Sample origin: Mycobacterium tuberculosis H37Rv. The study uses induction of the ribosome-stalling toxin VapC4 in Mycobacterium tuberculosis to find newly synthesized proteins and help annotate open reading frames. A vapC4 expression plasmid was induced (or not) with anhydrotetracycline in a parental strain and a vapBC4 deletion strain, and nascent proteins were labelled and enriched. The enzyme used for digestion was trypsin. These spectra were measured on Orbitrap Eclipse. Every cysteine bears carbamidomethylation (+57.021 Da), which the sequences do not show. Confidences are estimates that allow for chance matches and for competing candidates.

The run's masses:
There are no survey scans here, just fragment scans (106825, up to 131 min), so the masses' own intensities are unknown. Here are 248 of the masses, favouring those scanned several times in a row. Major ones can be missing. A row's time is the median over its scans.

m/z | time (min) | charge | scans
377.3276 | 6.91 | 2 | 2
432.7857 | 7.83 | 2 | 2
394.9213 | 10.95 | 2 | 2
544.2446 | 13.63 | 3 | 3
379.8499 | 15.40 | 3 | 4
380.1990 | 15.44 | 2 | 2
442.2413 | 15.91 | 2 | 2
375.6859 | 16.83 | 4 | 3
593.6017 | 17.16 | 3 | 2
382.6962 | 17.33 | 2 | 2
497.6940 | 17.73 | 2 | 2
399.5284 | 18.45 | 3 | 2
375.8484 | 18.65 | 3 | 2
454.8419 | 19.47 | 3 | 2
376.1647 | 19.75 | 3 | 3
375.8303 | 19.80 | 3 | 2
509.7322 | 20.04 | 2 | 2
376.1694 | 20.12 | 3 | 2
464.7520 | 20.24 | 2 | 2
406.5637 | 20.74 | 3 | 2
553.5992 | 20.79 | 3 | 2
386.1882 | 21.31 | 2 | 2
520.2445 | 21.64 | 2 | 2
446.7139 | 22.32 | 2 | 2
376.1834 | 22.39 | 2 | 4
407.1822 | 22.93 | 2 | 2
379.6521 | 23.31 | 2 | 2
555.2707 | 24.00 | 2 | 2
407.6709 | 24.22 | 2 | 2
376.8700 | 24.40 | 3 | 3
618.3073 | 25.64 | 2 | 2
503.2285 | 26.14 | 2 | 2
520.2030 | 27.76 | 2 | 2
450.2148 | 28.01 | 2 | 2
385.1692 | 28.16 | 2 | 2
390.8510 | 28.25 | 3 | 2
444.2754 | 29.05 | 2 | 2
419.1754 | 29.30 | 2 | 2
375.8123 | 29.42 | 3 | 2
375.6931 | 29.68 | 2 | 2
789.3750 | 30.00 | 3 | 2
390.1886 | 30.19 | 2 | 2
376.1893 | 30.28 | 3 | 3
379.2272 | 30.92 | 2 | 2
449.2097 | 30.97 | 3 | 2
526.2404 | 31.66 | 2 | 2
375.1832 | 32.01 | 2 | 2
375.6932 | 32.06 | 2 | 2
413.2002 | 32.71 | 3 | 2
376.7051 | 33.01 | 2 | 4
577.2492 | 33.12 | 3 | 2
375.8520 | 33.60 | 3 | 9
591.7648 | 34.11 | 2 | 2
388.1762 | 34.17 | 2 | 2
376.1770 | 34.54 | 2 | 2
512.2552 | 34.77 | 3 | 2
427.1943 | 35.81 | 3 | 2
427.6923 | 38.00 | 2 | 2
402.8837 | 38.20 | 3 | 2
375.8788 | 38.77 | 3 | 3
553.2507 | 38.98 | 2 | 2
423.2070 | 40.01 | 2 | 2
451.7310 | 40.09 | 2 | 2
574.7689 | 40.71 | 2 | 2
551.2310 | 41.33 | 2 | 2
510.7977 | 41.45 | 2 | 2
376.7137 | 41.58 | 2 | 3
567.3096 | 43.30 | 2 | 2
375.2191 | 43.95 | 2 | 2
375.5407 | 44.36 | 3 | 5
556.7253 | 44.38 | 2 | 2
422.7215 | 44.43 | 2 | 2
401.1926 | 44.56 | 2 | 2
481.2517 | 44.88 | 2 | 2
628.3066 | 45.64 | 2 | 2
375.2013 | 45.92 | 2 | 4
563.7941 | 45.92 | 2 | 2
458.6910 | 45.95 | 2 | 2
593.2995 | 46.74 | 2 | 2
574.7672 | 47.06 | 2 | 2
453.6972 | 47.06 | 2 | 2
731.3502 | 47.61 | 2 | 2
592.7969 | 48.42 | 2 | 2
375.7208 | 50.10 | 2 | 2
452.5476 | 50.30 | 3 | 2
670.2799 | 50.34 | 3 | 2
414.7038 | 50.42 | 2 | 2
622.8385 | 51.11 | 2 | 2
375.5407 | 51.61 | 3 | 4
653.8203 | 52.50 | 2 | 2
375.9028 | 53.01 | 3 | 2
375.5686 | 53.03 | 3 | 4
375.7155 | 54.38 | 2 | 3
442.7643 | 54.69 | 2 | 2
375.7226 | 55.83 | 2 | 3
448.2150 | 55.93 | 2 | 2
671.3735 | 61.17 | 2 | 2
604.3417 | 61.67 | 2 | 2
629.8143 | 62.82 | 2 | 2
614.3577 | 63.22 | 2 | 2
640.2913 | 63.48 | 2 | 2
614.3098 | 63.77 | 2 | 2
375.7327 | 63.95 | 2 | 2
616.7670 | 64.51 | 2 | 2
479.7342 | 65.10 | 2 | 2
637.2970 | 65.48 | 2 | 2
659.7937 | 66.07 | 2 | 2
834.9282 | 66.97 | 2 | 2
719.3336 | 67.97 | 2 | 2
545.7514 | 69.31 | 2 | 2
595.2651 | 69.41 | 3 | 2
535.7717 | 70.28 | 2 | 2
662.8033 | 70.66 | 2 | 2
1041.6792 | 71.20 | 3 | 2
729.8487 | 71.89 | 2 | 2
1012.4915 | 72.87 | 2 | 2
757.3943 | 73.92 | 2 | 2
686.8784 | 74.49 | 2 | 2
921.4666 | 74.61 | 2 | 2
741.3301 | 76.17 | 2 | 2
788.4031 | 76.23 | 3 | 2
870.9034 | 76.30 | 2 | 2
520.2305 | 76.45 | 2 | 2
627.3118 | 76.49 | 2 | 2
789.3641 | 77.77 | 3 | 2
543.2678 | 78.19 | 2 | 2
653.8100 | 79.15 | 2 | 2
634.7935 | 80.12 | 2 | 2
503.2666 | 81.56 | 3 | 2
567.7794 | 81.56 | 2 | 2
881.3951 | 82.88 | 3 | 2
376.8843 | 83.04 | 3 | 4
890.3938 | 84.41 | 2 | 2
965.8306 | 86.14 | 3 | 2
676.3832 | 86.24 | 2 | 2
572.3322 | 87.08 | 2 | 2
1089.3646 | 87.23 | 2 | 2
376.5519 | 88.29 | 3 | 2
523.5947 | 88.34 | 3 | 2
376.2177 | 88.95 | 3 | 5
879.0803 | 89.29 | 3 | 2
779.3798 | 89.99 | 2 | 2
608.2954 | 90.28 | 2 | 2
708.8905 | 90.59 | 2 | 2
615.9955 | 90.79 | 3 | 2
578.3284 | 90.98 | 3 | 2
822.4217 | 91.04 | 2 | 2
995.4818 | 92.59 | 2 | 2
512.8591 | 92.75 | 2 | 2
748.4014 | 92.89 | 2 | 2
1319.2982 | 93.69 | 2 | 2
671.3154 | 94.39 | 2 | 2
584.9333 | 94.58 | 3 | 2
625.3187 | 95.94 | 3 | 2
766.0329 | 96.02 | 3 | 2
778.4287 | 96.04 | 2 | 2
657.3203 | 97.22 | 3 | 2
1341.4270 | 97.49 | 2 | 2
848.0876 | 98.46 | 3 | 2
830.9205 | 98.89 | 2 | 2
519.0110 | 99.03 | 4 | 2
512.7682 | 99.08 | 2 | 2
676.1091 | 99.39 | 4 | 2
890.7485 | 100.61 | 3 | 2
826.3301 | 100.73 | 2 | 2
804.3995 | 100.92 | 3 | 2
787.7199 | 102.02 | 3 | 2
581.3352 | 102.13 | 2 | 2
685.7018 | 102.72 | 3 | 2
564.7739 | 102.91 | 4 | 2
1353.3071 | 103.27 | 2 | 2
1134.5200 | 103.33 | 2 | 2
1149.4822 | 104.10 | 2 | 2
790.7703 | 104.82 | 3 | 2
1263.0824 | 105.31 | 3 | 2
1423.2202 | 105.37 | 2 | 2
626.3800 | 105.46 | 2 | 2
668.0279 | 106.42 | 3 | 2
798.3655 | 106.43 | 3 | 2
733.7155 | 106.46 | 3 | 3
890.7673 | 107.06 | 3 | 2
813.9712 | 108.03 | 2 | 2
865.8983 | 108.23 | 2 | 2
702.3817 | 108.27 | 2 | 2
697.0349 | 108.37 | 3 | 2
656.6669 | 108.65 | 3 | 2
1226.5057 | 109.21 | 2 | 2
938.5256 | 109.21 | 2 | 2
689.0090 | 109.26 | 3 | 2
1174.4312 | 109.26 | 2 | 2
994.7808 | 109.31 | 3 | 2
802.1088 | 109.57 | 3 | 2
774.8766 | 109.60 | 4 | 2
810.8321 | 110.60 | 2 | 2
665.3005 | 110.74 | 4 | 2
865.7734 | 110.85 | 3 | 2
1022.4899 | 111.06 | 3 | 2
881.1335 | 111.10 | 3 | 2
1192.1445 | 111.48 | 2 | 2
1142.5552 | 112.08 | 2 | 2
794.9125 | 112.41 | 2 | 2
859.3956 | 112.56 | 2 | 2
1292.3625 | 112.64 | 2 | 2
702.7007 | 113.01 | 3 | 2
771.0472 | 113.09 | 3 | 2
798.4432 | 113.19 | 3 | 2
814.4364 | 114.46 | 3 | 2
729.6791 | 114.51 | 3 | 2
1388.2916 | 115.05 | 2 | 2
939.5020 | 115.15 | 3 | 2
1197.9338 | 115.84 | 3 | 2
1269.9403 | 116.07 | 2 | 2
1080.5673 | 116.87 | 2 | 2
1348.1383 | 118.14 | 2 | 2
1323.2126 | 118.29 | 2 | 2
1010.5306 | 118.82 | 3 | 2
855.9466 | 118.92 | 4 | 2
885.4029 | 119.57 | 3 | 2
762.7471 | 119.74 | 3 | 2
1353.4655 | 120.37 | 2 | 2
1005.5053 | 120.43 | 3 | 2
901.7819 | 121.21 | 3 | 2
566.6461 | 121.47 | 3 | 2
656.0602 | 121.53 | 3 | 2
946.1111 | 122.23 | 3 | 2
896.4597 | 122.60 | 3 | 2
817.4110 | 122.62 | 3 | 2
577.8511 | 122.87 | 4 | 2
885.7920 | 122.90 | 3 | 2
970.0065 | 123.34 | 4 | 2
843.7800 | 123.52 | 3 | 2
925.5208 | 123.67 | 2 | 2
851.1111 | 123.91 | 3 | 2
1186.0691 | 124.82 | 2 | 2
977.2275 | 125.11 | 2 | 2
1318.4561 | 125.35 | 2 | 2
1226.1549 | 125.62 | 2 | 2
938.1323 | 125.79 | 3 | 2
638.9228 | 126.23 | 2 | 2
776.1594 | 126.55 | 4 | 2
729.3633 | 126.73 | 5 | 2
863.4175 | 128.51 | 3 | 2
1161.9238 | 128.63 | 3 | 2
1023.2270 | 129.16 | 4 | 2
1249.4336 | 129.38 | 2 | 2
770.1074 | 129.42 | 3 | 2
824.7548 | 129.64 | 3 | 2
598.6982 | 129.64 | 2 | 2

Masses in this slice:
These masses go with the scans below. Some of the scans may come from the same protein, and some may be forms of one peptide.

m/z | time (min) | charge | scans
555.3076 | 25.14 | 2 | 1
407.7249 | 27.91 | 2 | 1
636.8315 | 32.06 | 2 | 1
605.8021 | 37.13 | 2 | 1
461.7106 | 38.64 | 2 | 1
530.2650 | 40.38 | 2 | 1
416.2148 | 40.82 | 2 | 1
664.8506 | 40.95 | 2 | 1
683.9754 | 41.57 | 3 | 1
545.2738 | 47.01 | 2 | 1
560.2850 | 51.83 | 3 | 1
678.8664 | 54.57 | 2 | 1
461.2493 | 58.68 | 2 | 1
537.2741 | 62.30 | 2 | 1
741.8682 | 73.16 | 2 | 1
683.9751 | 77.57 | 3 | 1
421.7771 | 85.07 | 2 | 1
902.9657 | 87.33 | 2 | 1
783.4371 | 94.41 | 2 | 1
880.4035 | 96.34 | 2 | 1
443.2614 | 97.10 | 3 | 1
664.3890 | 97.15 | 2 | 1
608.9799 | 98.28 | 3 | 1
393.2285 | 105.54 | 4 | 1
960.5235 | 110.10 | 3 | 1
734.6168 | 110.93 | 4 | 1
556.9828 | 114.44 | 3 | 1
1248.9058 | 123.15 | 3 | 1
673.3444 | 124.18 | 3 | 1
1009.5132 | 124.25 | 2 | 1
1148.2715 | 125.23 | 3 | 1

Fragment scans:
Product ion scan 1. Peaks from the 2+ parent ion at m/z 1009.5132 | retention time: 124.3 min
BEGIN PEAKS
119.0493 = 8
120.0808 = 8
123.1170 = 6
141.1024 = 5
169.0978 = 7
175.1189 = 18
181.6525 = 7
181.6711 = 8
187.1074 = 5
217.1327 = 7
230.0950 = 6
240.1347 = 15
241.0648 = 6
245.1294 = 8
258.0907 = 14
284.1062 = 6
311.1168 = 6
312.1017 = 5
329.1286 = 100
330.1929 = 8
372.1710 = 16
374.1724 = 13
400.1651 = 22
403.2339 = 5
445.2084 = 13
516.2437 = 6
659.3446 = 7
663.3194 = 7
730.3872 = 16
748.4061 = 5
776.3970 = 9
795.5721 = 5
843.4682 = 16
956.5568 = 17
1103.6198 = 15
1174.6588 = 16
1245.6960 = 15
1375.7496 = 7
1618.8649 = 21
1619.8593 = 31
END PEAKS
Peak assignments:
120.0808 → imm(F)
141.1024 → int PA-CO
169.0978 → int PA
175.1189 → y1
217.1327 → int PF-CO
230.0950 → a2
240.1347 → int PAA
245.1294 → int PF
258.0907 → b2
311.1168 → b3-H2O
329.1286 → b3
372.1710 → a4
374.1724 → int PFE
400.1651 → b4
403.2339 → int AAFL
445.2084 → int APFE
516.2437 → int PFEAA
659.3446 → y6
730.3872 → y7
843.4682 → y8
956.5568 → y9
1103.6198 → y10
1174.6588 → y11
1245.6960 → y12
1618.8649 → y15
1619.8593 → y15+i
Match: CPAAPFEAAFLIAAQLGDR 99%
Source protein: Possible dehydrogenase/reductase (Rv0331, O07255)

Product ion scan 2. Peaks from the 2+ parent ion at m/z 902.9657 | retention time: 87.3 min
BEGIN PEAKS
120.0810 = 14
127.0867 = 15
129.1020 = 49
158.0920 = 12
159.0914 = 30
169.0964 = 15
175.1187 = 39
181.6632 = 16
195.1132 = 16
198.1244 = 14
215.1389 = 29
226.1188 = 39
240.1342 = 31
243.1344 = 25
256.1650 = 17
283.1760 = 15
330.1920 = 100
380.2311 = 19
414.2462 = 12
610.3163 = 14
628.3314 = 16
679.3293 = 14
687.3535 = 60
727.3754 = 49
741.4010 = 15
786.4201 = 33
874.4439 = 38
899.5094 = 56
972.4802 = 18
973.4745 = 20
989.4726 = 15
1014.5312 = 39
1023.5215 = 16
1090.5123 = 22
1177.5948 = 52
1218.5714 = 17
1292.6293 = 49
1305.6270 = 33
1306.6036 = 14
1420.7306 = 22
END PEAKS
Peak assignments:
158.0920 → y1-NH3
175.1187 → y1
256.1650 → b3
610.3163 → b6-H2O
628.3314 → b6
687.3535 → y7
786.4201 → y8
899.5094 → y9
1014.5312 → y10
1177.5948 → y11
1292.6293 → y12
1420.7306 → y13
Match: AALEKDYDLVGNNLGGR 99%
Source protein: 3-oxoacyl-[acyl-carrier-protein] reductase [NADH] (fabG4, I6Y778)

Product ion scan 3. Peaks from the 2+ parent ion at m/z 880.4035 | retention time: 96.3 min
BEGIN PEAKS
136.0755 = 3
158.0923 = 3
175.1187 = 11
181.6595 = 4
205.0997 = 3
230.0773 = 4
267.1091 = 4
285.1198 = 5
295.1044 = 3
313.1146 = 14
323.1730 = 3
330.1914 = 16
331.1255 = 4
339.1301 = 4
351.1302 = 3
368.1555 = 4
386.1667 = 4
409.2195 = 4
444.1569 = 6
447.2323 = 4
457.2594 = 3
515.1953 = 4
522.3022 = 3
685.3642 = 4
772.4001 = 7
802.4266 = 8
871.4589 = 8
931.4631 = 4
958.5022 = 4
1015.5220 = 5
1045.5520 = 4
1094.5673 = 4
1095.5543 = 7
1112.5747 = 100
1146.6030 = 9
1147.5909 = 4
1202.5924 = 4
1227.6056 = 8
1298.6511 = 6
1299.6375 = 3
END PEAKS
Peak assignments:
136.0755 → imm(Y)
158.0923 → y1-NH3
175.1187 → y1
230.0773 → b3
313.1146 → b4-H2O
331.1255 → b4
409.2195 → y3
444.1569 → b5-H2O
515.1953 → b6-H2O
522.3022 → y4
685.3642 → y5
772.4001 → y6
871.4589 → y7
958.5022 → y8
1015.5220 → y9
1094.5673 → y10-H2O
1095.5543 → y10-NH3
1112.5747 → y10
1227.6056 → y11
1298.6511 → y12
Match: N[+0.9840]GGTMADPGSVSYLFSR 98%
Source protein: Probable transcriptional regulatory protein Rv2603c (Rv2603c, P9WGA5)

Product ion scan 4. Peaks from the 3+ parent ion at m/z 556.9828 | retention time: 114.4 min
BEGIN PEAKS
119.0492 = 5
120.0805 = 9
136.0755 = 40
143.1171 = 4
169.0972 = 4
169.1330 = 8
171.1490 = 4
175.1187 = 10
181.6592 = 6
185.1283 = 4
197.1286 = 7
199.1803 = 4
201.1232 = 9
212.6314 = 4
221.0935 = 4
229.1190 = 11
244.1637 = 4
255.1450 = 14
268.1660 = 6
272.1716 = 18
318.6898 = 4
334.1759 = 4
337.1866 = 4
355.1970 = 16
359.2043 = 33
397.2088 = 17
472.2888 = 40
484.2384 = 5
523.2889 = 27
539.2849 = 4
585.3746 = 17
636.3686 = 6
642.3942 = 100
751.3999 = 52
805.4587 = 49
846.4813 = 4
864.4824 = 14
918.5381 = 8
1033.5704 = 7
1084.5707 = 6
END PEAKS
Peak assignments:
136.0755 → imm(Y)
169.0972 → int PA
169.1330 → a2
175.1187 → y1
185.1283 → int AL
197.1286 → b2
201.1232 → int LS
221.0935 → int YG
229.1190 → int LD
255.1450 → y2-NH3
268.1660 → b3
272.1716 → y2
334.1759 → int LYG
337.1866 → b4-H2O
355.1970 → b4
359.2043 → y3
397.2088 → int PALD
472.2888 → y4
523.2889 → b6
585.3746 → y5
636.3686 → b7
642.3942 → y6
751.3999 → b8
805.4587 → y7
846.4813 → b9-H2O
864.4824 → b9
918.5381 → y8
1033.5704 → y9
1084.5707 → b11
Match: PVASPALDLYGLLSPR 99%
Source protein: Conserved protein (Rv1191, O05293)

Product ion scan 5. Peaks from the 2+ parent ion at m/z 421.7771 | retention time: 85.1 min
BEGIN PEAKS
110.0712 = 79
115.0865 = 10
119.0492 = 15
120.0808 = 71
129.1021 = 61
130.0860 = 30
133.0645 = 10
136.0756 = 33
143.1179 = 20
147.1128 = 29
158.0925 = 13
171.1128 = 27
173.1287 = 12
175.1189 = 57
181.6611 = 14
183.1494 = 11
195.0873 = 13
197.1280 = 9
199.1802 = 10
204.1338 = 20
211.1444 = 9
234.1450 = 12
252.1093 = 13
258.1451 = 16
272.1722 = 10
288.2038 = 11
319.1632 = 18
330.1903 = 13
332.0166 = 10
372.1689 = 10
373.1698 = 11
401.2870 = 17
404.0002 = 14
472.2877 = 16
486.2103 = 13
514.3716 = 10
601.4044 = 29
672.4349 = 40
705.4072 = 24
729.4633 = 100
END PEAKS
Peak assignments:
143.1179 → a2
158.0925 → y1-NH3
171.1128 → b2
175.1189 → y1
288.2038 → y2
401.2870 → y3
514.3716 → y4
601.4044 → y5
672.4349 → y6
729.4633 → y7
Match: LGASLLIR 99%
Source protein: Conserved protein (Rv1191, O05293)

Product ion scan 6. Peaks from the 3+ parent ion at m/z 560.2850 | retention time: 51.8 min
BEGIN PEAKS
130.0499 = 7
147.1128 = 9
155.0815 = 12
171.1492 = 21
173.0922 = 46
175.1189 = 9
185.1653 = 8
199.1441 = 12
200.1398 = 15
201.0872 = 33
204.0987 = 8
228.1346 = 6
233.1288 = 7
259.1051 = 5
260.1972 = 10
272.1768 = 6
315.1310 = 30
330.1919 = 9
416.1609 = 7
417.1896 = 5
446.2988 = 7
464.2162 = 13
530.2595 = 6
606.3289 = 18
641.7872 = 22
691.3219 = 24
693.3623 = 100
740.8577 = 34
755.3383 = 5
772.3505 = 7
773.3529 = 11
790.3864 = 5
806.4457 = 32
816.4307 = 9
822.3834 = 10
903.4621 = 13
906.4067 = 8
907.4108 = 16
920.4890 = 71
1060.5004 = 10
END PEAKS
Peak assignments:
171.1492 → a2
175.1189 → y1
199.1441 → b2
641.7872 → y13^2
691.3219 → y14^2
740.8577 → y15^2
790.3864 → y16^2
Match: VVVVGGTPEAAASTNER, carrying a sodium ion in place of a proton (+21.982 Da) at an undetermined site 40%
Source protein: 3-oxoacyl-[acyl-carrier-protein] reductase [NADH] (fabG4, I6Y778), if the peptide is right

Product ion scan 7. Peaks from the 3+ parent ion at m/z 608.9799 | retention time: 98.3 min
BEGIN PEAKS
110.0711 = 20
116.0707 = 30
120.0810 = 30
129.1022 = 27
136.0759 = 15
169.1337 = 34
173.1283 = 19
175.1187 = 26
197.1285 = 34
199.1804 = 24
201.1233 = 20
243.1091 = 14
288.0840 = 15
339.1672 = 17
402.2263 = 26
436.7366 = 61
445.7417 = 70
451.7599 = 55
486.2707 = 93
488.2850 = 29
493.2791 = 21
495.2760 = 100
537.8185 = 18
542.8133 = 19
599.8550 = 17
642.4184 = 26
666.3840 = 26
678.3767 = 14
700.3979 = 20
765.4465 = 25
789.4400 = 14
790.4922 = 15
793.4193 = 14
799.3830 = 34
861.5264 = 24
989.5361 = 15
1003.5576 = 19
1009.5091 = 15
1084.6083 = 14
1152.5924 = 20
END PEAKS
Peak assignments: nothing assigned
Match: no reliable match

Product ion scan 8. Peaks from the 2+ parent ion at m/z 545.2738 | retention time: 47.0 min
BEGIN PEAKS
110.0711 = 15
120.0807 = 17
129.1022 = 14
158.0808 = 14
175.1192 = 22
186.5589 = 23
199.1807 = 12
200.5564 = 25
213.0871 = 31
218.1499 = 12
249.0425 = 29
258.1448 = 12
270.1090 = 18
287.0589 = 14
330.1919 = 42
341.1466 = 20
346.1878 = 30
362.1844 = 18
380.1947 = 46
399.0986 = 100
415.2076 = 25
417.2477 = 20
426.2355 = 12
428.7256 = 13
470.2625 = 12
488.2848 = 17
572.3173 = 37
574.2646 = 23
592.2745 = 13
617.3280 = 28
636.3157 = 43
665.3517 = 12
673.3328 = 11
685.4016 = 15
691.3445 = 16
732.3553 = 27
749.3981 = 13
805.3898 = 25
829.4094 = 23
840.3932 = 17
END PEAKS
Peak assignments:
175.1192 → y1
270.1090 → b3
341.1466 → b4
572.3173 → y6-CH4SO
636.3157 → y6
685.4016 → y7-CH4SO
749.3981 → y7
Match: GPDAISGGLM[+15.9949]R 90%
Source protein: Conserved protein (Rv1191, O05293)
Probable second peptide in the scan: ELHPDVNPDEAAQAK/3 at m/z 545.27, with y2 218.1499, b3 380.1947, y4 417.2477, y5 488.2848, b5 592.2745, y6 617.3280, b6 691.3445, y7 732.3553, b7 805.3898, y8 829.4094

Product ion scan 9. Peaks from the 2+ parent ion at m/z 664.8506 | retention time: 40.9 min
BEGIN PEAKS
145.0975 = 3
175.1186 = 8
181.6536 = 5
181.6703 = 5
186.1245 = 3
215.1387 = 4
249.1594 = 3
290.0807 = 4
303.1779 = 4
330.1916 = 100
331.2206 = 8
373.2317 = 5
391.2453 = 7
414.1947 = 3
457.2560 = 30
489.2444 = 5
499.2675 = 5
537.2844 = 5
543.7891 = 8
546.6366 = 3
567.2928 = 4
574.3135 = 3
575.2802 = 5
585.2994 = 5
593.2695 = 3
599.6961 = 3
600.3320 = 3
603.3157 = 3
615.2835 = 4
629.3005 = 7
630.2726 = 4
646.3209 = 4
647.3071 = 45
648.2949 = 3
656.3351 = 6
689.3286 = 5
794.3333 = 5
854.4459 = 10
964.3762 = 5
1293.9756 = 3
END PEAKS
Peak assignments:
175.1186 → y1
215.1387 → a2
331.2206 → y2
414.1947 → b4
543.7891 → y10^2
575.2802 → y4
615.2835 → y5-NH3
656.3351 → parent-NH3^2
Match: LEGNIAVGEDRR 90%
Source protein: Conserved protein (Rv1191, O05293)

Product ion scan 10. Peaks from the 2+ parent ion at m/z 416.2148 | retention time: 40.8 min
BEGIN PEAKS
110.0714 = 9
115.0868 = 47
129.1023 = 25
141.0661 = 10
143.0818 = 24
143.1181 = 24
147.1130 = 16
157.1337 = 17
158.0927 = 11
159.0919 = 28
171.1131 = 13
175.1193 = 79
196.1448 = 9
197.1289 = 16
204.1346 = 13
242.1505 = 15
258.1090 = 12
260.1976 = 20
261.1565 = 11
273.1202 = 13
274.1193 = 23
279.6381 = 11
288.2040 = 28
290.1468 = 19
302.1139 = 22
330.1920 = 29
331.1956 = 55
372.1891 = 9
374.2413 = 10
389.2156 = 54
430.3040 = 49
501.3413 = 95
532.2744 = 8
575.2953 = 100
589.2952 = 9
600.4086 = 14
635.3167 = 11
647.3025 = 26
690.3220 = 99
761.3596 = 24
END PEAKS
Peak assignments:
157.1337 → a2
158.0927 → y1-NH3
175.1193 → y1
372.1891 → y6-NH3^2
532.2744 → y4
647.3025 → y5
Match: ALDDIER 90%
Source protein: Uncharacterized membrane protein Rv3691 (Rv3691, O69659)
Probable second peptide in the scan: AADWVDR/2 at m/z 416.70, with b2 143.0818, b3 258.1090, y2 290.1468, y3 389.2156, y4 575.2953, y5 690.3220, y6 761.3596

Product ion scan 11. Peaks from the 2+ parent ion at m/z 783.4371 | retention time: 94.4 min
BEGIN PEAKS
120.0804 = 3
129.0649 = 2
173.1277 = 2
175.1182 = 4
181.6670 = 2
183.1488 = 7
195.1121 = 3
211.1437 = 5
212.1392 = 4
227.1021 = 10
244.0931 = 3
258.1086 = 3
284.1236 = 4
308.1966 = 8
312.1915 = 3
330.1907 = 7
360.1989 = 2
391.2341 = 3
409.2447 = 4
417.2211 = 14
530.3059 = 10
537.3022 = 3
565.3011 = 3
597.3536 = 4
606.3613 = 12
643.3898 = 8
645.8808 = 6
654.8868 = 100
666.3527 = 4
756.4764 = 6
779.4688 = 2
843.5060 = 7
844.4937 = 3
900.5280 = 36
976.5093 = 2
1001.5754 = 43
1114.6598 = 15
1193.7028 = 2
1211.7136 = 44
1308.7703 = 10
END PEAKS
Peak assignments:
129.0649 → b2
175.1182 → y1
183.1488 → int PL-CO
195.1121 → int PP
211.1437 → int PL
227.1021 → int EP
258.1086 → b3
284.1236 → int GEP
308.1966 → int PPL
312.1915 → int PLT
360.1989 → y4
409.2447 → int PPLT
417.2211 → y5
530.3059 → y6
537.3022 → a6
565.3011 → b6
597.3536 → y13-H2O^2
606.3613 → y13^2
643.3898 → y7
645.8808 → y14-H2O^2
654.8868 → y14^2
666.3527 → b7
756.4764 → y8
843.5060 → y9
900.5280 → y10
1001.5754 → y11
1114.6598 → y12
1193.7028 → y13-H2O
1211.7136 → y13
1308.7703 → y14
Match: AGEPPLTGSLLIGGAGR 99%
Source protein: 3-oxoacyl-[acyl-carrier-protein] reductase [NADH] (fabG4, I6Y778)

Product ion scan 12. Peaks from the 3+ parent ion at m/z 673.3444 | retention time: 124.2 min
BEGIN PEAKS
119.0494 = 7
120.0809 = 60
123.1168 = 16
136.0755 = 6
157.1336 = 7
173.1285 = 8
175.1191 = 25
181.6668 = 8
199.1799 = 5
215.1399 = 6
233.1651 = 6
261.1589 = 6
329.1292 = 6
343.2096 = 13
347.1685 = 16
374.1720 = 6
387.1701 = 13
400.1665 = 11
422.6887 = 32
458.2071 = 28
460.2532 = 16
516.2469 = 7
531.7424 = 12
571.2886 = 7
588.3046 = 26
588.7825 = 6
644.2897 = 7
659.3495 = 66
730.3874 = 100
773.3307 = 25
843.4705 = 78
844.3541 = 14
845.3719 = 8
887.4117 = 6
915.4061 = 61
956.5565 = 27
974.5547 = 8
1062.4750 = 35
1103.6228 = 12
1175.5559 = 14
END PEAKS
The same neutral mass as scan 1, at another charge and at about the same time. Recurring here: scan 1's b3, b4, y1, y6, y7, y8, y9 and y10.
Peak assignments:
120.0809 → imm(F)
175.1191 → y1
233.1651 → int FL-CO
261.1589 → int FL
329.1292 → b3
347.1685 → y3
374.1720 → int PFE
400.1665 → b4
460.2532 → y4
516.2469 → int PFEAA
571.2886 → y5-NH3
644.2897 → b6
659.3495 → y6
730.3874 → y7
773.3307 → b7
843.4705 → y8
887.4117 → a9
915.4061 → b9
956.5565 → y9
1062.4750 → b10
1103.6228 → y10
1175.5559 → b11
Match: CPAAPFEAAFLIAAQLGDR 95%
Source protein: Possible dehydrogenase/reductase (Rv0331, O07255)

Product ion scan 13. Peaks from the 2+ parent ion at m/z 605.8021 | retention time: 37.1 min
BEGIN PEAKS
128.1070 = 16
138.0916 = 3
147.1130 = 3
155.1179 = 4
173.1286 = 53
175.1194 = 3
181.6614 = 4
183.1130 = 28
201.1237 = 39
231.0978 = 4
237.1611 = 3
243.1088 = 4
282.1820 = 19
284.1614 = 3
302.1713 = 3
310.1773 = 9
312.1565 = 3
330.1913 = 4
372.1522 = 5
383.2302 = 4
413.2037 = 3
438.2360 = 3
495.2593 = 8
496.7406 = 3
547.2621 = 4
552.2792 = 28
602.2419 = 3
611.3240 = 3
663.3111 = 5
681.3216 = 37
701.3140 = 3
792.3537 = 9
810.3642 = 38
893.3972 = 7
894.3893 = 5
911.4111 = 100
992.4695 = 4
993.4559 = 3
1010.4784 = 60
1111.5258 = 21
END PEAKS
Peak assignments:
147.1130 → y1
173.1286 → a2
183.1130 → b2-H2O
201.1237 → b2
231.0978 → int TE
243.1088 → int GGQ
282.1820 → b3-H2O
284.1614 → int TVT-H2O
302.1713 → int TVT
310.1773 → y2
372.1522 → int EGGQ
383.2302 → b4-H2O
438.2360 → y3
495.2593 → y4
496.7406 → y9-H2O^2
547.2621 → y10-H2O^2
552.2792 → y5
663.3111 → y6-H2O
681.3216 → y6
792.3537 → y7-H2O
810.3642 → y7
893.3972 → y8-H2O
894.3893 → y8-NH3
911.4111 → y8
992.4695 → y9-H2O
993.4559 → y9-NH3
1010.4784 → y9
1111.5258 → y10
Match: VTVTEEGGQYK 99%
Source protein: Uncharacterized protein Rv1363c (Rv1363c, P9WLZ9)

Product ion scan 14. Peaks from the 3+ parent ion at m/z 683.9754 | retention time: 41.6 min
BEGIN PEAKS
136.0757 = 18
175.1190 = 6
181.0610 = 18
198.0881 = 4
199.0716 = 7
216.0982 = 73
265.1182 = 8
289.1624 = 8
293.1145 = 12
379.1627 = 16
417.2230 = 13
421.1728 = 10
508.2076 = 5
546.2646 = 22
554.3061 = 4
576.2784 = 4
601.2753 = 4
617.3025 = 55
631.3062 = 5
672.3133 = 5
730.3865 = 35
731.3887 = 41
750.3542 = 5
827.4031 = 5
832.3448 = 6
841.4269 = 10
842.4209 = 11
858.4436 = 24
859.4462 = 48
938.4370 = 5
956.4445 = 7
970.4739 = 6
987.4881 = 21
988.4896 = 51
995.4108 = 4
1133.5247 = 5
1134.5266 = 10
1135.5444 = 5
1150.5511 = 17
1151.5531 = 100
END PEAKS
Peak assignments:
136.0757 → imm(Y)
554.3061 → y5
601.2753 → b6
672.3133 → b7
827.4031 → y8
832.3448 → b8
938.4370 → y9-H2O
956.4445 → y9
995.4108 → b9
Match: HFTGTGACYVETGDHQAAK 90%
Source protein: Possible dehydrogenase/reductase (Rv0331, O07255)

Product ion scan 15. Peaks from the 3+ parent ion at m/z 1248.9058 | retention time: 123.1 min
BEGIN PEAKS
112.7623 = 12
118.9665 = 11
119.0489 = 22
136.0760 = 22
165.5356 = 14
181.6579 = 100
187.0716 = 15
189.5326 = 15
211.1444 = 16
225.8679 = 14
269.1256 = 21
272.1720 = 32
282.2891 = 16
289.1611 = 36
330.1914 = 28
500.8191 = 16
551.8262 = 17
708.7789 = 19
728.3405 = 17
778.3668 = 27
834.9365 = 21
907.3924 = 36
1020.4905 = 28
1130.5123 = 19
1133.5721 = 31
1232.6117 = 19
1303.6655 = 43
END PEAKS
Peak assignments:
136.0760 → imm(Y)
269.1256 → int PNG
289.1611 → y2
778.3668 → y6
907.3924 → y7
1020.4905 → y8
1133.5721 → y9
1232.6117 → y10
1303.6655 → y11
Match: GAGEEAGGADWQTIM[+15.9949]YEGYAPNGVAVLIECLTDNR at M+1 50%; else GAGEEAGGADW[+15.9949]QTIMYEGYAPNGVAVLIECLTDNR at M+1 10%
The site of the modification is ambiguous.
Source protein: Probable transcriptional regulatory protein Rv2603c (Rv2603c, P9WGA5), if the peptide is right

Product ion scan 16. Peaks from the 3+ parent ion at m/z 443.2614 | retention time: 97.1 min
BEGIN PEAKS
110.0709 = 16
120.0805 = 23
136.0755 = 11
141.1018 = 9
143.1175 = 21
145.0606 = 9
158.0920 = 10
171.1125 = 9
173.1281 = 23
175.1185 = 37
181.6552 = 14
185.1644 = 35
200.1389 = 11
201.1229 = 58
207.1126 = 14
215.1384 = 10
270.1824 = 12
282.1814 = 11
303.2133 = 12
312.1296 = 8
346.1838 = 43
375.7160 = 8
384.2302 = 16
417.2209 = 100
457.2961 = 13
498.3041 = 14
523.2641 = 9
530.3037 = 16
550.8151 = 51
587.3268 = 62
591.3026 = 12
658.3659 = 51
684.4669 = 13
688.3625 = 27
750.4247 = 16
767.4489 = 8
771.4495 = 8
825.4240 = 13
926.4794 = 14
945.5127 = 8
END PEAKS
Peak assignments:
143.1175 → int IG-CO
158.0920 → y1-NH3
171.1125 → int IG
173.1281 → int LS-CO
175.1185 → y1
185.1644 → a2
201.1229 → int LS
270.1824 → b3
346.1838 → y3
417.2209 → y4
530.3037 → y5
587.3268 → y6
658.3659 → y7
771.4495 → y8
945.5127 → y10
Match: VIGLSSIAGIAGNR 99%
Source protein: 3-oxoacyl-[acyl-carrier-protein] reductase [NADH] (fabG4, I6Y778)

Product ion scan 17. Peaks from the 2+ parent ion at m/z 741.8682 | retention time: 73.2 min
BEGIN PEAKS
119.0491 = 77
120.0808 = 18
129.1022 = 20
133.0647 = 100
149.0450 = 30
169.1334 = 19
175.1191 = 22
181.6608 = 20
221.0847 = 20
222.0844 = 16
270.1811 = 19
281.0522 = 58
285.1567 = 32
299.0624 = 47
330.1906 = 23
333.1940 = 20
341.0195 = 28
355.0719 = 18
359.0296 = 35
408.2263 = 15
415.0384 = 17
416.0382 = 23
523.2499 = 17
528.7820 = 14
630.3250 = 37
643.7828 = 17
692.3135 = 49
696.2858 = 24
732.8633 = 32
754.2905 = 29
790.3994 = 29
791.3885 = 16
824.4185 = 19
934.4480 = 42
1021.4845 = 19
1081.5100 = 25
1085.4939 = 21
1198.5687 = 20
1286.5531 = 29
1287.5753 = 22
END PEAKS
Peak assignments:
120.0808 → imm(F)
129.1022 → y1-H2O
285.1567 → b3
408.2263 → y3
523.2499 → y4
732.8633 → parent-H2O^2
824.4185 → y7
1085.4939 → y9
1198.5687 → y10
Match: QGVINM[+15.9949]TSLDFNK 90%
Source protein: Uncharacterized protein Rv1363c (Rv1363c, P9WLZ9)

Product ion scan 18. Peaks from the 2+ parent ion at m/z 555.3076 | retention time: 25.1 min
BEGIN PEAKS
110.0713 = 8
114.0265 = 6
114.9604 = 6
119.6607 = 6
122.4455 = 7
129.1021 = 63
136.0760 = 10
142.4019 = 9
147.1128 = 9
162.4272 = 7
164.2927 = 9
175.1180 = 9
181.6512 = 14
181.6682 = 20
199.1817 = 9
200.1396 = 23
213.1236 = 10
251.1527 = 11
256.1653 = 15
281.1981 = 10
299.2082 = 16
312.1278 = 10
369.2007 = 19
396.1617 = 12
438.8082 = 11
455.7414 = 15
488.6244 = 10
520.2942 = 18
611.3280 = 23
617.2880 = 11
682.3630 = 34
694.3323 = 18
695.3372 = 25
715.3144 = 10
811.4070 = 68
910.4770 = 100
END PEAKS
Peak assignments:
110.0713 → imm(H)
175.1180 → y1
200.1396 → b2
281.1981 → b3-H2O
299.2082 → b3
369.2007 → y3
455.7414 → y8^2
611.3280 → y5
682.3630 → y6
811.4070 → y7
910.4770 → y8
Match: AKVEALEHGR 99%
Source protein: Possible dehydrogenase/reductase (Rv0331, O07255)

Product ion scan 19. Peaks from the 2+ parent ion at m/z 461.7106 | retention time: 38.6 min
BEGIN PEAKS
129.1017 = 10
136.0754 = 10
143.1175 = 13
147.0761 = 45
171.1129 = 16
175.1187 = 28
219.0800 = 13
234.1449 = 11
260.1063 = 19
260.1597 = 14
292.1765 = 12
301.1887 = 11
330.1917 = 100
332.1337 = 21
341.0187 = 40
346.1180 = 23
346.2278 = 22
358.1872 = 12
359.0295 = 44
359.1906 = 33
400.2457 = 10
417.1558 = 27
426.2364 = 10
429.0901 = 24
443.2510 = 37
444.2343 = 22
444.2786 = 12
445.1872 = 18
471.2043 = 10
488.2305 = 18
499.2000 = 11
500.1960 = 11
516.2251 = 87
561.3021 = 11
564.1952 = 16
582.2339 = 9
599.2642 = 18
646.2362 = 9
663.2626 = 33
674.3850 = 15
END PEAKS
Peak assignments:
147.0761 → y2
260.1063 → b2
260.1597 → y3
346.1180 → int CGQ
417.1558 → int CGQA
445.1872 → b4
488.2305 → a5
499.2000 → b5-NH3
516.2251 → b5
599.2642 → b6-CH4SO
646.2362 → b6-NH3
663.2626 → b6
Match: VCGQAM[+15.9949]IGA 99%
Source protein: 3-oxoacyl-[acyl-carrier-protein] reductase [NADH] (fabG4, I6Y778)

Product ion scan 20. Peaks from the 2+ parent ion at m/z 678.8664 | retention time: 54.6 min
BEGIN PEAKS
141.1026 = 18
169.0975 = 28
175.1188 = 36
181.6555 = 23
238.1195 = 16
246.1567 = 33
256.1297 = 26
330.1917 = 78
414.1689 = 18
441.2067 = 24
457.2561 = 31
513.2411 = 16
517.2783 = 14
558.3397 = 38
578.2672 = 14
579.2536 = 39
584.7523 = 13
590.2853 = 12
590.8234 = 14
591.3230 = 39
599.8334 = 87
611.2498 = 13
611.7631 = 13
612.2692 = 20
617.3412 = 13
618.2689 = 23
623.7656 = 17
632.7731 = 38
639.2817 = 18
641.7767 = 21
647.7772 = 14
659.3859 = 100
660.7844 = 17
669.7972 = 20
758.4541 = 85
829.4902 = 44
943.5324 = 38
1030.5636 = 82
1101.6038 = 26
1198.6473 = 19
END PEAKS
Peak assignments:
141.1026 → int PA-CO
169.0975 → int PA
175.1188 → y1
238.1195 → b3-H2O
256.1297 → b3
441.2067 → int PASNA
558.3397 → y5
590.8234 → y12-H2O^2
591.3230 → y12-NH3^2
599.8334 → y12^2
659.3859 → y6
758.4541 → y7
829.4902 → y8
943.5324 → y9
1030.5636 → y10
1101.6038 → y11
1198.6473 → y12
Match: ASPASNAVTGNVIR 99%
Source protein: 3-oxoacyl-[acyl-carrier-protein] reductase [NADH] (fabG4, I6Y778)

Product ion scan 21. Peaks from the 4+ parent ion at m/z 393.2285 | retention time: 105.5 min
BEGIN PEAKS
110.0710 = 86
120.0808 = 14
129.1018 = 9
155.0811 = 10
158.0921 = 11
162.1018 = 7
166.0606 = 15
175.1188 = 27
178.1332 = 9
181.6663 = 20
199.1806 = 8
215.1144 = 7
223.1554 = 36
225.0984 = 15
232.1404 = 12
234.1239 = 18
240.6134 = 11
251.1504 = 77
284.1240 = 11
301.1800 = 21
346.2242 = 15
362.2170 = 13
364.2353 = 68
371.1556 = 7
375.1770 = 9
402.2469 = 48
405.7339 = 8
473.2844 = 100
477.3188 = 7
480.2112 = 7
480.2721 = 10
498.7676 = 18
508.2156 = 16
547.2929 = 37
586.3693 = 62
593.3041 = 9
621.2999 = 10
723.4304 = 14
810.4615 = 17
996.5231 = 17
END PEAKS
Peak assignments:
110.0710 → imm(H)
155.0811 → int PG
158.0921 → y1-NH3
175.1188 → y1
199.1806 → a2
215.1144 → y2-NH3
223.1554 → int LH-CO
225.0984 → int SH
232.1404 → y2
251.1504 → int LH
284.1240 → int PGE
346.2242 → b3-H2O
362.2170 → y7^2
364.2353 → b3
371.1556 → int PGES
402.2469 → y4
405.7339 → y8^2
473.2844 → y5
477.3188 → b4
498.7676 → y10^2
508.2156 → int PGESH
547.2929 → y11^2
586.3693 → y6
621.2999 → int PGESHL
723.4304 → y7
810.4615 → y8
996.5231 → y10
Match: LLHLPGESHLAGLGR 90%; else LHLLPGESHLAGLGR 10%
The peaks leave doubt about the order of one residue pair.
Source protein: Conserved protein (Rv1191, O05293)

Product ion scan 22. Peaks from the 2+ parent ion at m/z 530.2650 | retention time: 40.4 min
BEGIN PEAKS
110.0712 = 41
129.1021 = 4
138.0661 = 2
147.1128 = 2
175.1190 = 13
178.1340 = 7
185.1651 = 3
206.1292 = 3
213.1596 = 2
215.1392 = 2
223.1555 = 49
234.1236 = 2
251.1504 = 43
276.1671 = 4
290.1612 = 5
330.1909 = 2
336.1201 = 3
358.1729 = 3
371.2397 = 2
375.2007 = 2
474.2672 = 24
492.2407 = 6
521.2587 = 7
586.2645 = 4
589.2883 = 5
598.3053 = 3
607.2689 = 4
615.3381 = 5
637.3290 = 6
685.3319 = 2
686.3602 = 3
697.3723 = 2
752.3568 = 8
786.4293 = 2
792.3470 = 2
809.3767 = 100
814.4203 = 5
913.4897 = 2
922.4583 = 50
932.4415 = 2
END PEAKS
Peak assignments:
110.0712 → imm(H)
175.1190 → y1
223.1555 → a2
251.1504 → b2
290.1612 → b3-H2O
336.1201 → int GYD
358.1729 → y3-NH3
375.2007 → y3
474.2672 → y4
521.2587 → parent-H2O^2
586.2645 → b5
589.2883 → y5
685.3319 → b6
752.3568 → y6
792.3470 → y7-NH3
809.3767 → y7
922.4583 → y8
Match: HLGYDVAER 99%
Source protein: Possible dehydrogenase/reductase (Rv0331, O07255)

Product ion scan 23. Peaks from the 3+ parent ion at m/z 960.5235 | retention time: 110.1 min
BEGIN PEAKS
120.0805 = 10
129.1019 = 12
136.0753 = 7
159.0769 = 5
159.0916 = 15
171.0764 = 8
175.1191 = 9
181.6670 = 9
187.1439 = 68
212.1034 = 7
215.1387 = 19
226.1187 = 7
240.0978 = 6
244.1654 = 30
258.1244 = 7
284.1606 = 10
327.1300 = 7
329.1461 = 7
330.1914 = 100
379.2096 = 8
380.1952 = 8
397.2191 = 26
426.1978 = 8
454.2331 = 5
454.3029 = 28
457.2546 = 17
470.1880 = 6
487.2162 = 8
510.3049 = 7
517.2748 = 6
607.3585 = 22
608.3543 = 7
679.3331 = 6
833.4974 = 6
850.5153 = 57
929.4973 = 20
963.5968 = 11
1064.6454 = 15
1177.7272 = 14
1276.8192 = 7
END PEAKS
Peak assignments:
129.1019 → y1-H2O
159.0769 → int SA
159.0916 → imm(W)
187.1439 → a2
212.1034 → int PN
215.1387 → b2
244.1654 → y2
258.1244 → int WA
284.1606 → b3-H2O
329.1461 → int DNV
397.2191 → int PNGK
454.3029 → y4
607.3585 → int PNGKPL
850.5153 → y8
963.5968 → y9
1064.6454 → y10
1177.7272 → y11
Match: TLSTSADNVWAIGDATVLTLPNGKPLPK 90%
Source protein: Possible dehydrogenase/reductase (Rv0331, O07255)

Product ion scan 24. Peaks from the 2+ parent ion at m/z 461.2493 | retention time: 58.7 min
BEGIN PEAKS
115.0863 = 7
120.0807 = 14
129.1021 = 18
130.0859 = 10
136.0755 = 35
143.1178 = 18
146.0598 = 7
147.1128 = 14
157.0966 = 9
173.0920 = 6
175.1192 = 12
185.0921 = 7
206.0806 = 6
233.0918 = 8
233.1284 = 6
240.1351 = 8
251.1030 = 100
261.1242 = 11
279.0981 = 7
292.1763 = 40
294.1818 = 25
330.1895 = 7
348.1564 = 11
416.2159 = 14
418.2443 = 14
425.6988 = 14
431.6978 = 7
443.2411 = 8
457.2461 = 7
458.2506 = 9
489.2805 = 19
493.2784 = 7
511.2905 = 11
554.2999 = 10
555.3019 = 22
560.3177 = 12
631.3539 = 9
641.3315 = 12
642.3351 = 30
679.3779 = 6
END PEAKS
Peak assignments: nothing assigned
Match: no peptide assigned
Some peaks fit a peptide that may have been co-isolated: APAATVPAAAAAAATR/3 at m/z 460.93, with y1 175.1192, b3 240.1351, y4 418.2443, y5 489.2805, b6 511.2905, y6 560.3177, y7 631.3539, b8 679.3779

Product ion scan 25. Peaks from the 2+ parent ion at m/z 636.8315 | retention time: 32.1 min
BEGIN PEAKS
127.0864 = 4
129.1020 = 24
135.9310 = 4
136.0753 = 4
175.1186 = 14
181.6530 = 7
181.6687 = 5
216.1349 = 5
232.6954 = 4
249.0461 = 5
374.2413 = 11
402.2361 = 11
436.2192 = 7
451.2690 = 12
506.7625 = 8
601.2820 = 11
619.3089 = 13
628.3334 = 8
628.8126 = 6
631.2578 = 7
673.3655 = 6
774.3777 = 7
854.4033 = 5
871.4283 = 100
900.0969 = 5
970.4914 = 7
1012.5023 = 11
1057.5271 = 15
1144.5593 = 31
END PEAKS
Peak assignments:
175.1186 → y1
216.1349 → b2
374.2413 → a4
402.2361 → b4
436.2192 → y7^2
774.3777 → y6
854.4033 → y7-NH3
871.4283 → y7
970.4914 → y8
1057.5271 → y9
1144.5593 → y10
Match: KSSVPNENIER 99%
Source protein: Probable transcriptional regulatory protein Rv2603c (Rv2603c, P9WGA5)

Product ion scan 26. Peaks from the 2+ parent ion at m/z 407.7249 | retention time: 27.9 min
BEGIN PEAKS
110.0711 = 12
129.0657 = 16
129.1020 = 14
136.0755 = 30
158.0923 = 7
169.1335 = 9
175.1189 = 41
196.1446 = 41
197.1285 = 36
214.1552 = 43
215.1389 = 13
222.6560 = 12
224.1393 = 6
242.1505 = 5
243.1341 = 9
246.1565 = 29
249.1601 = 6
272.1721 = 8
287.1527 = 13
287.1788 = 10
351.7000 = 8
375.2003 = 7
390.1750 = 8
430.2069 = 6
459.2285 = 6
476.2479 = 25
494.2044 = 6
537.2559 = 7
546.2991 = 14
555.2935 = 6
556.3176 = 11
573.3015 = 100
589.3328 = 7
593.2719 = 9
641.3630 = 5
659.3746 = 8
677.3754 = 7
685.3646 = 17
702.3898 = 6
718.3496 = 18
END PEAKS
Peak assignments:
158.0923 → y1-NH3
175.1189 → y1
214.1552 → a2
224.1393 → b2-H2O
242.1505 → b2
246.1565 → y2
287.1527 → y5^2
375.2003 → y3
476.2479 → y4
555.2935 → y5-H2O
573.3015 → y5
Match: QIPTEAR 99%
Source protein: Conserved protein (Rv1191, O05293)

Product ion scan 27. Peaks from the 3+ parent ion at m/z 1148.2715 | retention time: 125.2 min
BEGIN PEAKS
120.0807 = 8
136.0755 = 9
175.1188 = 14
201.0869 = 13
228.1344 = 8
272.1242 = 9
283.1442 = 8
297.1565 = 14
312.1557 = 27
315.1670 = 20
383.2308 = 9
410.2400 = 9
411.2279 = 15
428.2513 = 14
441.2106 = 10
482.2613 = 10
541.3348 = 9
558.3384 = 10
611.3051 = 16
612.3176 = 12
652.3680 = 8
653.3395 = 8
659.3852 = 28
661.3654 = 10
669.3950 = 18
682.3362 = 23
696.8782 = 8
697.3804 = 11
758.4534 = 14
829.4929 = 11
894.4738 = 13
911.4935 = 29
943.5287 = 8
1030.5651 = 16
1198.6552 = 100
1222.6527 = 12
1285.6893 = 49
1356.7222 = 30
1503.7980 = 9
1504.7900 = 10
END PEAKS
Compared with scan 20, the neutral mass is about 2086.07 Da heavier. Recurring here: scan 20's y1, y5, y6, y7, y8, y9, y10 and y12.
Peak assignments:
120.0807 → imm(F)
136.0755 → imm(Y)
175.1188 → y1
201.0869 → int AE
228.1344 → b2
272.1242 → int AEA
297.1565 → b3-H2O
312.1557 → int PVD
315.1670 → b3
410.2400 → b4-H2O
411.2279 → b4-NH3
428.2513 → b4
441.2106 → int PASNA
482.2613 → int PVDVA
541.3348 → b5
558.3384 → y5
611.3051 → int PVDVAE
652.3680 → b6-NH3
659.3852 → y6
669.3950 → b6
758.4534 → y7
829.4929 → y8
894.4738 → b9-NH3
911.4935 → b9
943.5287 → y9
1030.5651 → y10
1198.6552 → y12
1222.6527 → b12
1285.6893 → y13
1356.7222 → y14
1503.7980 → y15
1504.7900 → y15+i
Match: LNSLLQGGQPVDVAEAIAYFASPASNAVTGNVIR 99%
Source protein: 3-oxoacyl-[acyl-carrier-protein] reductase [NADH] (fabG4, I6Y778)

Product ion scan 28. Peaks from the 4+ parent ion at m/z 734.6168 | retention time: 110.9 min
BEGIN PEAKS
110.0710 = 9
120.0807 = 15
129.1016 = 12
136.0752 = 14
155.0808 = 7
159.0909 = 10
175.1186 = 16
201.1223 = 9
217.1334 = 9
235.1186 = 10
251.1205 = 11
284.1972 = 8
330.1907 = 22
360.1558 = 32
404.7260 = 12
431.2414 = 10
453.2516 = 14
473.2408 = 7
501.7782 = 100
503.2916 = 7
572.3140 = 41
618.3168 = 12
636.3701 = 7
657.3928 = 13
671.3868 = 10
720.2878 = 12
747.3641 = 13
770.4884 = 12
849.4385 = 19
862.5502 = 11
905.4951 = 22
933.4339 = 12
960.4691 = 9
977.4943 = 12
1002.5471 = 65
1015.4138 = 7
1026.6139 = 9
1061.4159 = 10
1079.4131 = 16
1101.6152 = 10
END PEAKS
Peak assignments:
110.0710 → imm(H)
120.0807 → imm(F)
175.1186 → y1
235.1186 → int PH
284.1972 → int LAV
360.1558 → int PFD
404.7260 → y8^2
431.2414 → int VPPH
453.2516 → y9^2
473.2408 → int PFDL
501.7782 → y10^2
572.3140 → y6
636.3701 → y13^2
671.3868 → y7
905.4951 → y9
1002.5471 → y10
1015.4138 → b10-CH4SO
1079.4131 → b10
1101.6152 → y11
Match: TM[+15.9949]HFGDGTSEPFDLLAVVPPHVPSAAAR 90%
Source protein: Possible dehydrogenase/reductase (Rv0331, O07255)

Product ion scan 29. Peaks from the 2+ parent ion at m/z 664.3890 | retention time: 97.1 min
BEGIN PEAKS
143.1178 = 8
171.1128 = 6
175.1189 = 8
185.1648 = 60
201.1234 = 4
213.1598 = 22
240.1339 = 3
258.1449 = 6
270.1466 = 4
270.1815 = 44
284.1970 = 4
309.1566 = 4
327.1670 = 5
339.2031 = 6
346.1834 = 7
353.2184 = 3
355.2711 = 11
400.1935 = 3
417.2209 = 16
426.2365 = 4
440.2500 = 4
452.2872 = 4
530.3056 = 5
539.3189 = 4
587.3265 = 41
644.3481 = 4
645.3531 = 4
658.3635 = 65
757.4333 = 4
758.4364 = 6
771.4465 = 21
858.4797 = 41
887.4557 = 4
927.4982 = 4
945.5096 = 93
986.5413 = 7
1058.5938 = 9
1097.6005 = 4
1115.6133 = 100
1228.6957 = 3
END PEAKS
The same neutral mass as scan 16, in a different charge state and at about the same time. The peaks in common include scan 16's y1, y3, y4, y5, y6, y7, y8 and y10.
Peak assignments:
143.1178 → int IG-CO
171.1128 → int IG
175.1189 → y1
185.1648 → a2
201.1234 → int LS
213.1598 → b2
240.1339 → int GLS-H2O
258.1449 → int GLS
270.1815 → b3
284.1970 → int IGL
346.1834 → y3
400.1935 → y4-NH3
417.2209 → y4
452.2872 → b5-H2O
530.3056 → y5
539.3189 → b6-H2O
587.3265 → y6
658.3635 → y7
771.4465 → y8
858.4797 → y9
927.4982 → y10-H2O
945.5096 → y10
1058.5938 → y11
1097.6005 → y12-H2O
1115.6133 → y12
1228.6957 → y13
Match: VIGLSSIAGIAGNR 99%
Source protein: 3-oxoacyl-[acyl-carrier-protein] reductase [NADH] (fabG4, I6Y778)

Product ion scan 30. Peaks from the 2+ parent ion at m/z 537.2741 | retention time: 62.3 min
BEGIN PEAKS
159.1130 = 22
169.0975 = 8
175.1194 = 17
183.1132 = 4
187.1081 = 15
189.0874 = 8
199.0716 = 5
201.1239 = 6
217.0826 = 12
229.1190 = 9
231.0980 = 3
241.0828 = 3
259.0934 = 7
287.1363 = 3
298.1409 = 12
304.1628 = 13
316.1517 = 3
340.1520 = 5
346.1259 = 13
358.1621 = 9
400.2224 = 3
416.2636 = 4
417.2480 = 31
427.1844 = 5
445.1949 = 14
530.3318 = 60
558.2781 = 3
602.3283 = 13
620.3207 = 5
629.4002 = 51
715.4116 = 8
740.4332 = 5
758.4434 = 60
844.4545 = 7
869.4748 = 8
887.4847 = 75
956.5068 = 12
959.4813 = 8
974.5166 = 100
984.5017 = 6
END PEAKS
Peak assignments:
175.1194 → y1
620.3207 → y6
Match: GPDAISGGLMR 60%
Source protein: Conserved protein (Rv1191, O05293), if the peptide is right
Probable second peptide in the scan: VSEEVLLER/2 at m/z 537.30, with b2 187.1081, y2 304.1628, b3 316.1517, y3 417.2480, b4 445.1949, y4 530.3318, y5 629.4002, y6 758.4434, y7 887.4847, y8 974.5166

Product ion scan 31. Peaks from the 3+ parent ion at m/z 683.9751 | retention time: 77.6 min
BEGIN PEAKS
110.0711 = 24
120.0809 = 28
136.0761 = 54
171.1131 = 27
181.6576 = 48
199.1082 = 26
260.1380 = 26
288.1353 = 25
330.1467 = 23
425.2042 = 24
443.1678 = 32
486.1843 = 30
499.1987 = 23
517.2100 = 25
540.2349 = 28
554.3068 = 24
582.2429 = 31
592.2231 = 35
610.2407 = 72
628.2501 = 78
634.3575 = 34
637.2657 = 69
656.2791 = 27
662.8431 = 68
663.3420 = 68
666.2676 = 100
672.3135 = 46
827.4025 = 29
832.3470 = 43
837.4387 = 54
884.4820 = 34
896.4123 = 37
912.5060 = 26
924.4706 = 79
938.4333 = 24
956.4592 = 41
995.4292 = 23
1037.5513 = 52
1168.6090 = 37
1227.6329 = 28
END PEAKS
The same precursor as scan 14, but 36 min later. Shared peaks include scan 14's b7, b8, y5, y8 and y9.
Peak assignments:
110.0711 → imm(H)
120.0809 → imm(F)
136.0761 → imm(Y)
554.3068 → y5
672.3135 → b7
827.4025 → y8
832.3470 → b8
938.4333 → y9-H2O
956.4592 → y9
Match: HFTGTGACYVETGDHQAAK 90%
Source protein: Possible dehydrogenase/reductase (Rv0331, O07255)

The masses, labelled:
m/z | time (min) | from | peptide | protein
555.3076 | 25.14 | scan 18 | AKVEALEHGR | Possible dehydrogenase/reductase (O07255)
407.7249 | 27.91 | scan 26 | QIPTEAR | Conserved protein (O05293)
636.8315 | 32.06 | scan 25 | KSSVPNENIER | Rv2603c
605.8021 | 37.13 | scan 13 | VTVTEEGGQYK | Rv1363c
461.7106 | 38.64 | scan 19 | VCGQAM[+15.9949]IGA | fabG4
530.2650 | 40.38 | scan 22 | HLGYDVAER | Possible dehydrogenase/reductase (O07255)
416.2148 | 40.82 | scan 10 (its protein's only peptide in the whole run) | ALDDIER | Rv3691 (rests on one peptide)
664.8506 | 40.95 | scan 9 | LEGNIAVGEDRR | Conserved protein (O05293)
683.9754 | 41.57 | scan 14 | HFTGTGACYVETGDHQAAK | Possible dehydrogenase/reductase (O07255)
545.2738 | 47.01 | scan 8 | GPDAISGGLM[+15.9949]R | Conserved protein (O05293)
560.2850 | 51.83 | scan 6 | VVVVGGTPEAAASTNER with a sodium ion in place of a proton (+21.982 Da); the site is not settled (only a guess) | fabG4, if the peptide is right
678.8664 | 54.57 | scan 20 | ASPASNAVTGNVIR | fabG4
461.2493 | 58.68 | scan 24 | unlabelled | -
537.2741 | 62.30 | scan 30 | GPDAISGGLMR (uncertain) | Conserved protein (O05293), if the peptide is right
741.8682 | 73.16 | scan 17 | QGVINM[+15.9949]TSLDFNK | Rv1363c
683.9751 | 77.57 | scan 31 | HFTGTGACYVETGDHQAAK | Possible dehydrogenase/reductase (O07255)
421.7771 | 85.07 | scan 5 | LGASLLIR | Conserved protein (O05293)
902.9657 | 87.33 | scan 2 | AALEKDYDLVGNNLGGR | fabG4
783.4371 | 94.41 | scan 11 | AGEPPLTGSLLIGGAGR | fabG4
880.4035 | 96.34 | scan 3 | N[+0.9840]GGTMADPGSVSYLFSR | Rv2603c
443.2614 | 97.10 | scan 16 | VIGLSSIAGIAGNR | fabG4
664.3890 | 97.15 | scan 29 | VIGLSSIAGIAGNR | fabG4
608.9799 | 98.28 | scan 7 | unlabelled | -
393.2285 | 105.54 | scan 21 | LLHLPGESHLAGLGR | Conserved protein (O05293)
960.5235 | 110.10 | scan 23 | TLSTSADNVWAIGDATVLTLPNGKPLPK | Possible dehydrogenase/reductase (O07255)
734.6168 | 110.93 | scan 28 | TM[+15.9949]HFGDGTSEPFDLLAVVPPHVPSAAAR | Possible dehydrogenase/reductase (O07255)
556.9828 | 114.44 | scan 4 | PVASPALDLYGLLSPR | Conserved protein (O05293)
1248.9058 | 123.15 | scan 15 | GAGEEAGGADWQTIM[+15.9949]YEGYAPNGVAVLIECLTDNR at M+1 (only a guess) | Rv2603c, if the peptide is right
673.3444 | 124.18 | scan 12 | CPAAPFEAAFLIAAQLGDR | Possible dehydrogenase/reductase (O07255)
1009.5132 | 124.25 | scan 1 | CPAAPFEAAFLIAAQLGDR | Possible dehydrogenase/reductase (O07255)
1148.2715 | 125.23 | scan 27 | LNSLLQGGQPVDVAEAIAYFASPASNAVTGNVIR | fabG4

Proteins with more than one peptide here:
- Scans 1, 12, 14, 18, 22, 23, 28 and 31: 6 peptides of Possible dehydrogenase/reductase (Rv0331, O07255). These scans cover residues 139-148, 160-178, 233-260, 276-303 and 322-349 of its 388 residues.
- Scans 2, 11, 16, 19, 20, 27 and 29: 6 peptides of 3-oxoacyl-[acyl-carrier-protein] reductase [NADH] (fabG4, I6Y778). These scans cover residues 39-55, 62-78, 342-355 and 412-454 of its 454 residues. Scan 6 may belong here too.
- Scans 3 and 25: 2 peptides of Probable transcriptional regulatory protein Rv2603c (Rv2603c, P9WGA5). These scans cover residues 58-68 and 121-137 of its 251 residues. Scan 15 may belong here too.
- Scans 4, 5, 8, 9, 21 and 26: 6 peptides of Conserved protein (Rv1191, O05293). These scans cover residues 10-21, 47-53, 138-148, 166-173, 177-192 and 272-286 of its 304 residues. Scan 30 may belong here too.
- Scans 13 and 17: 2 peptides of Uncharacterized protein Rv1363c (Rv1363c, P9WLZ9). These scans cover residues 149-161 and 243-253 of its 261 residues.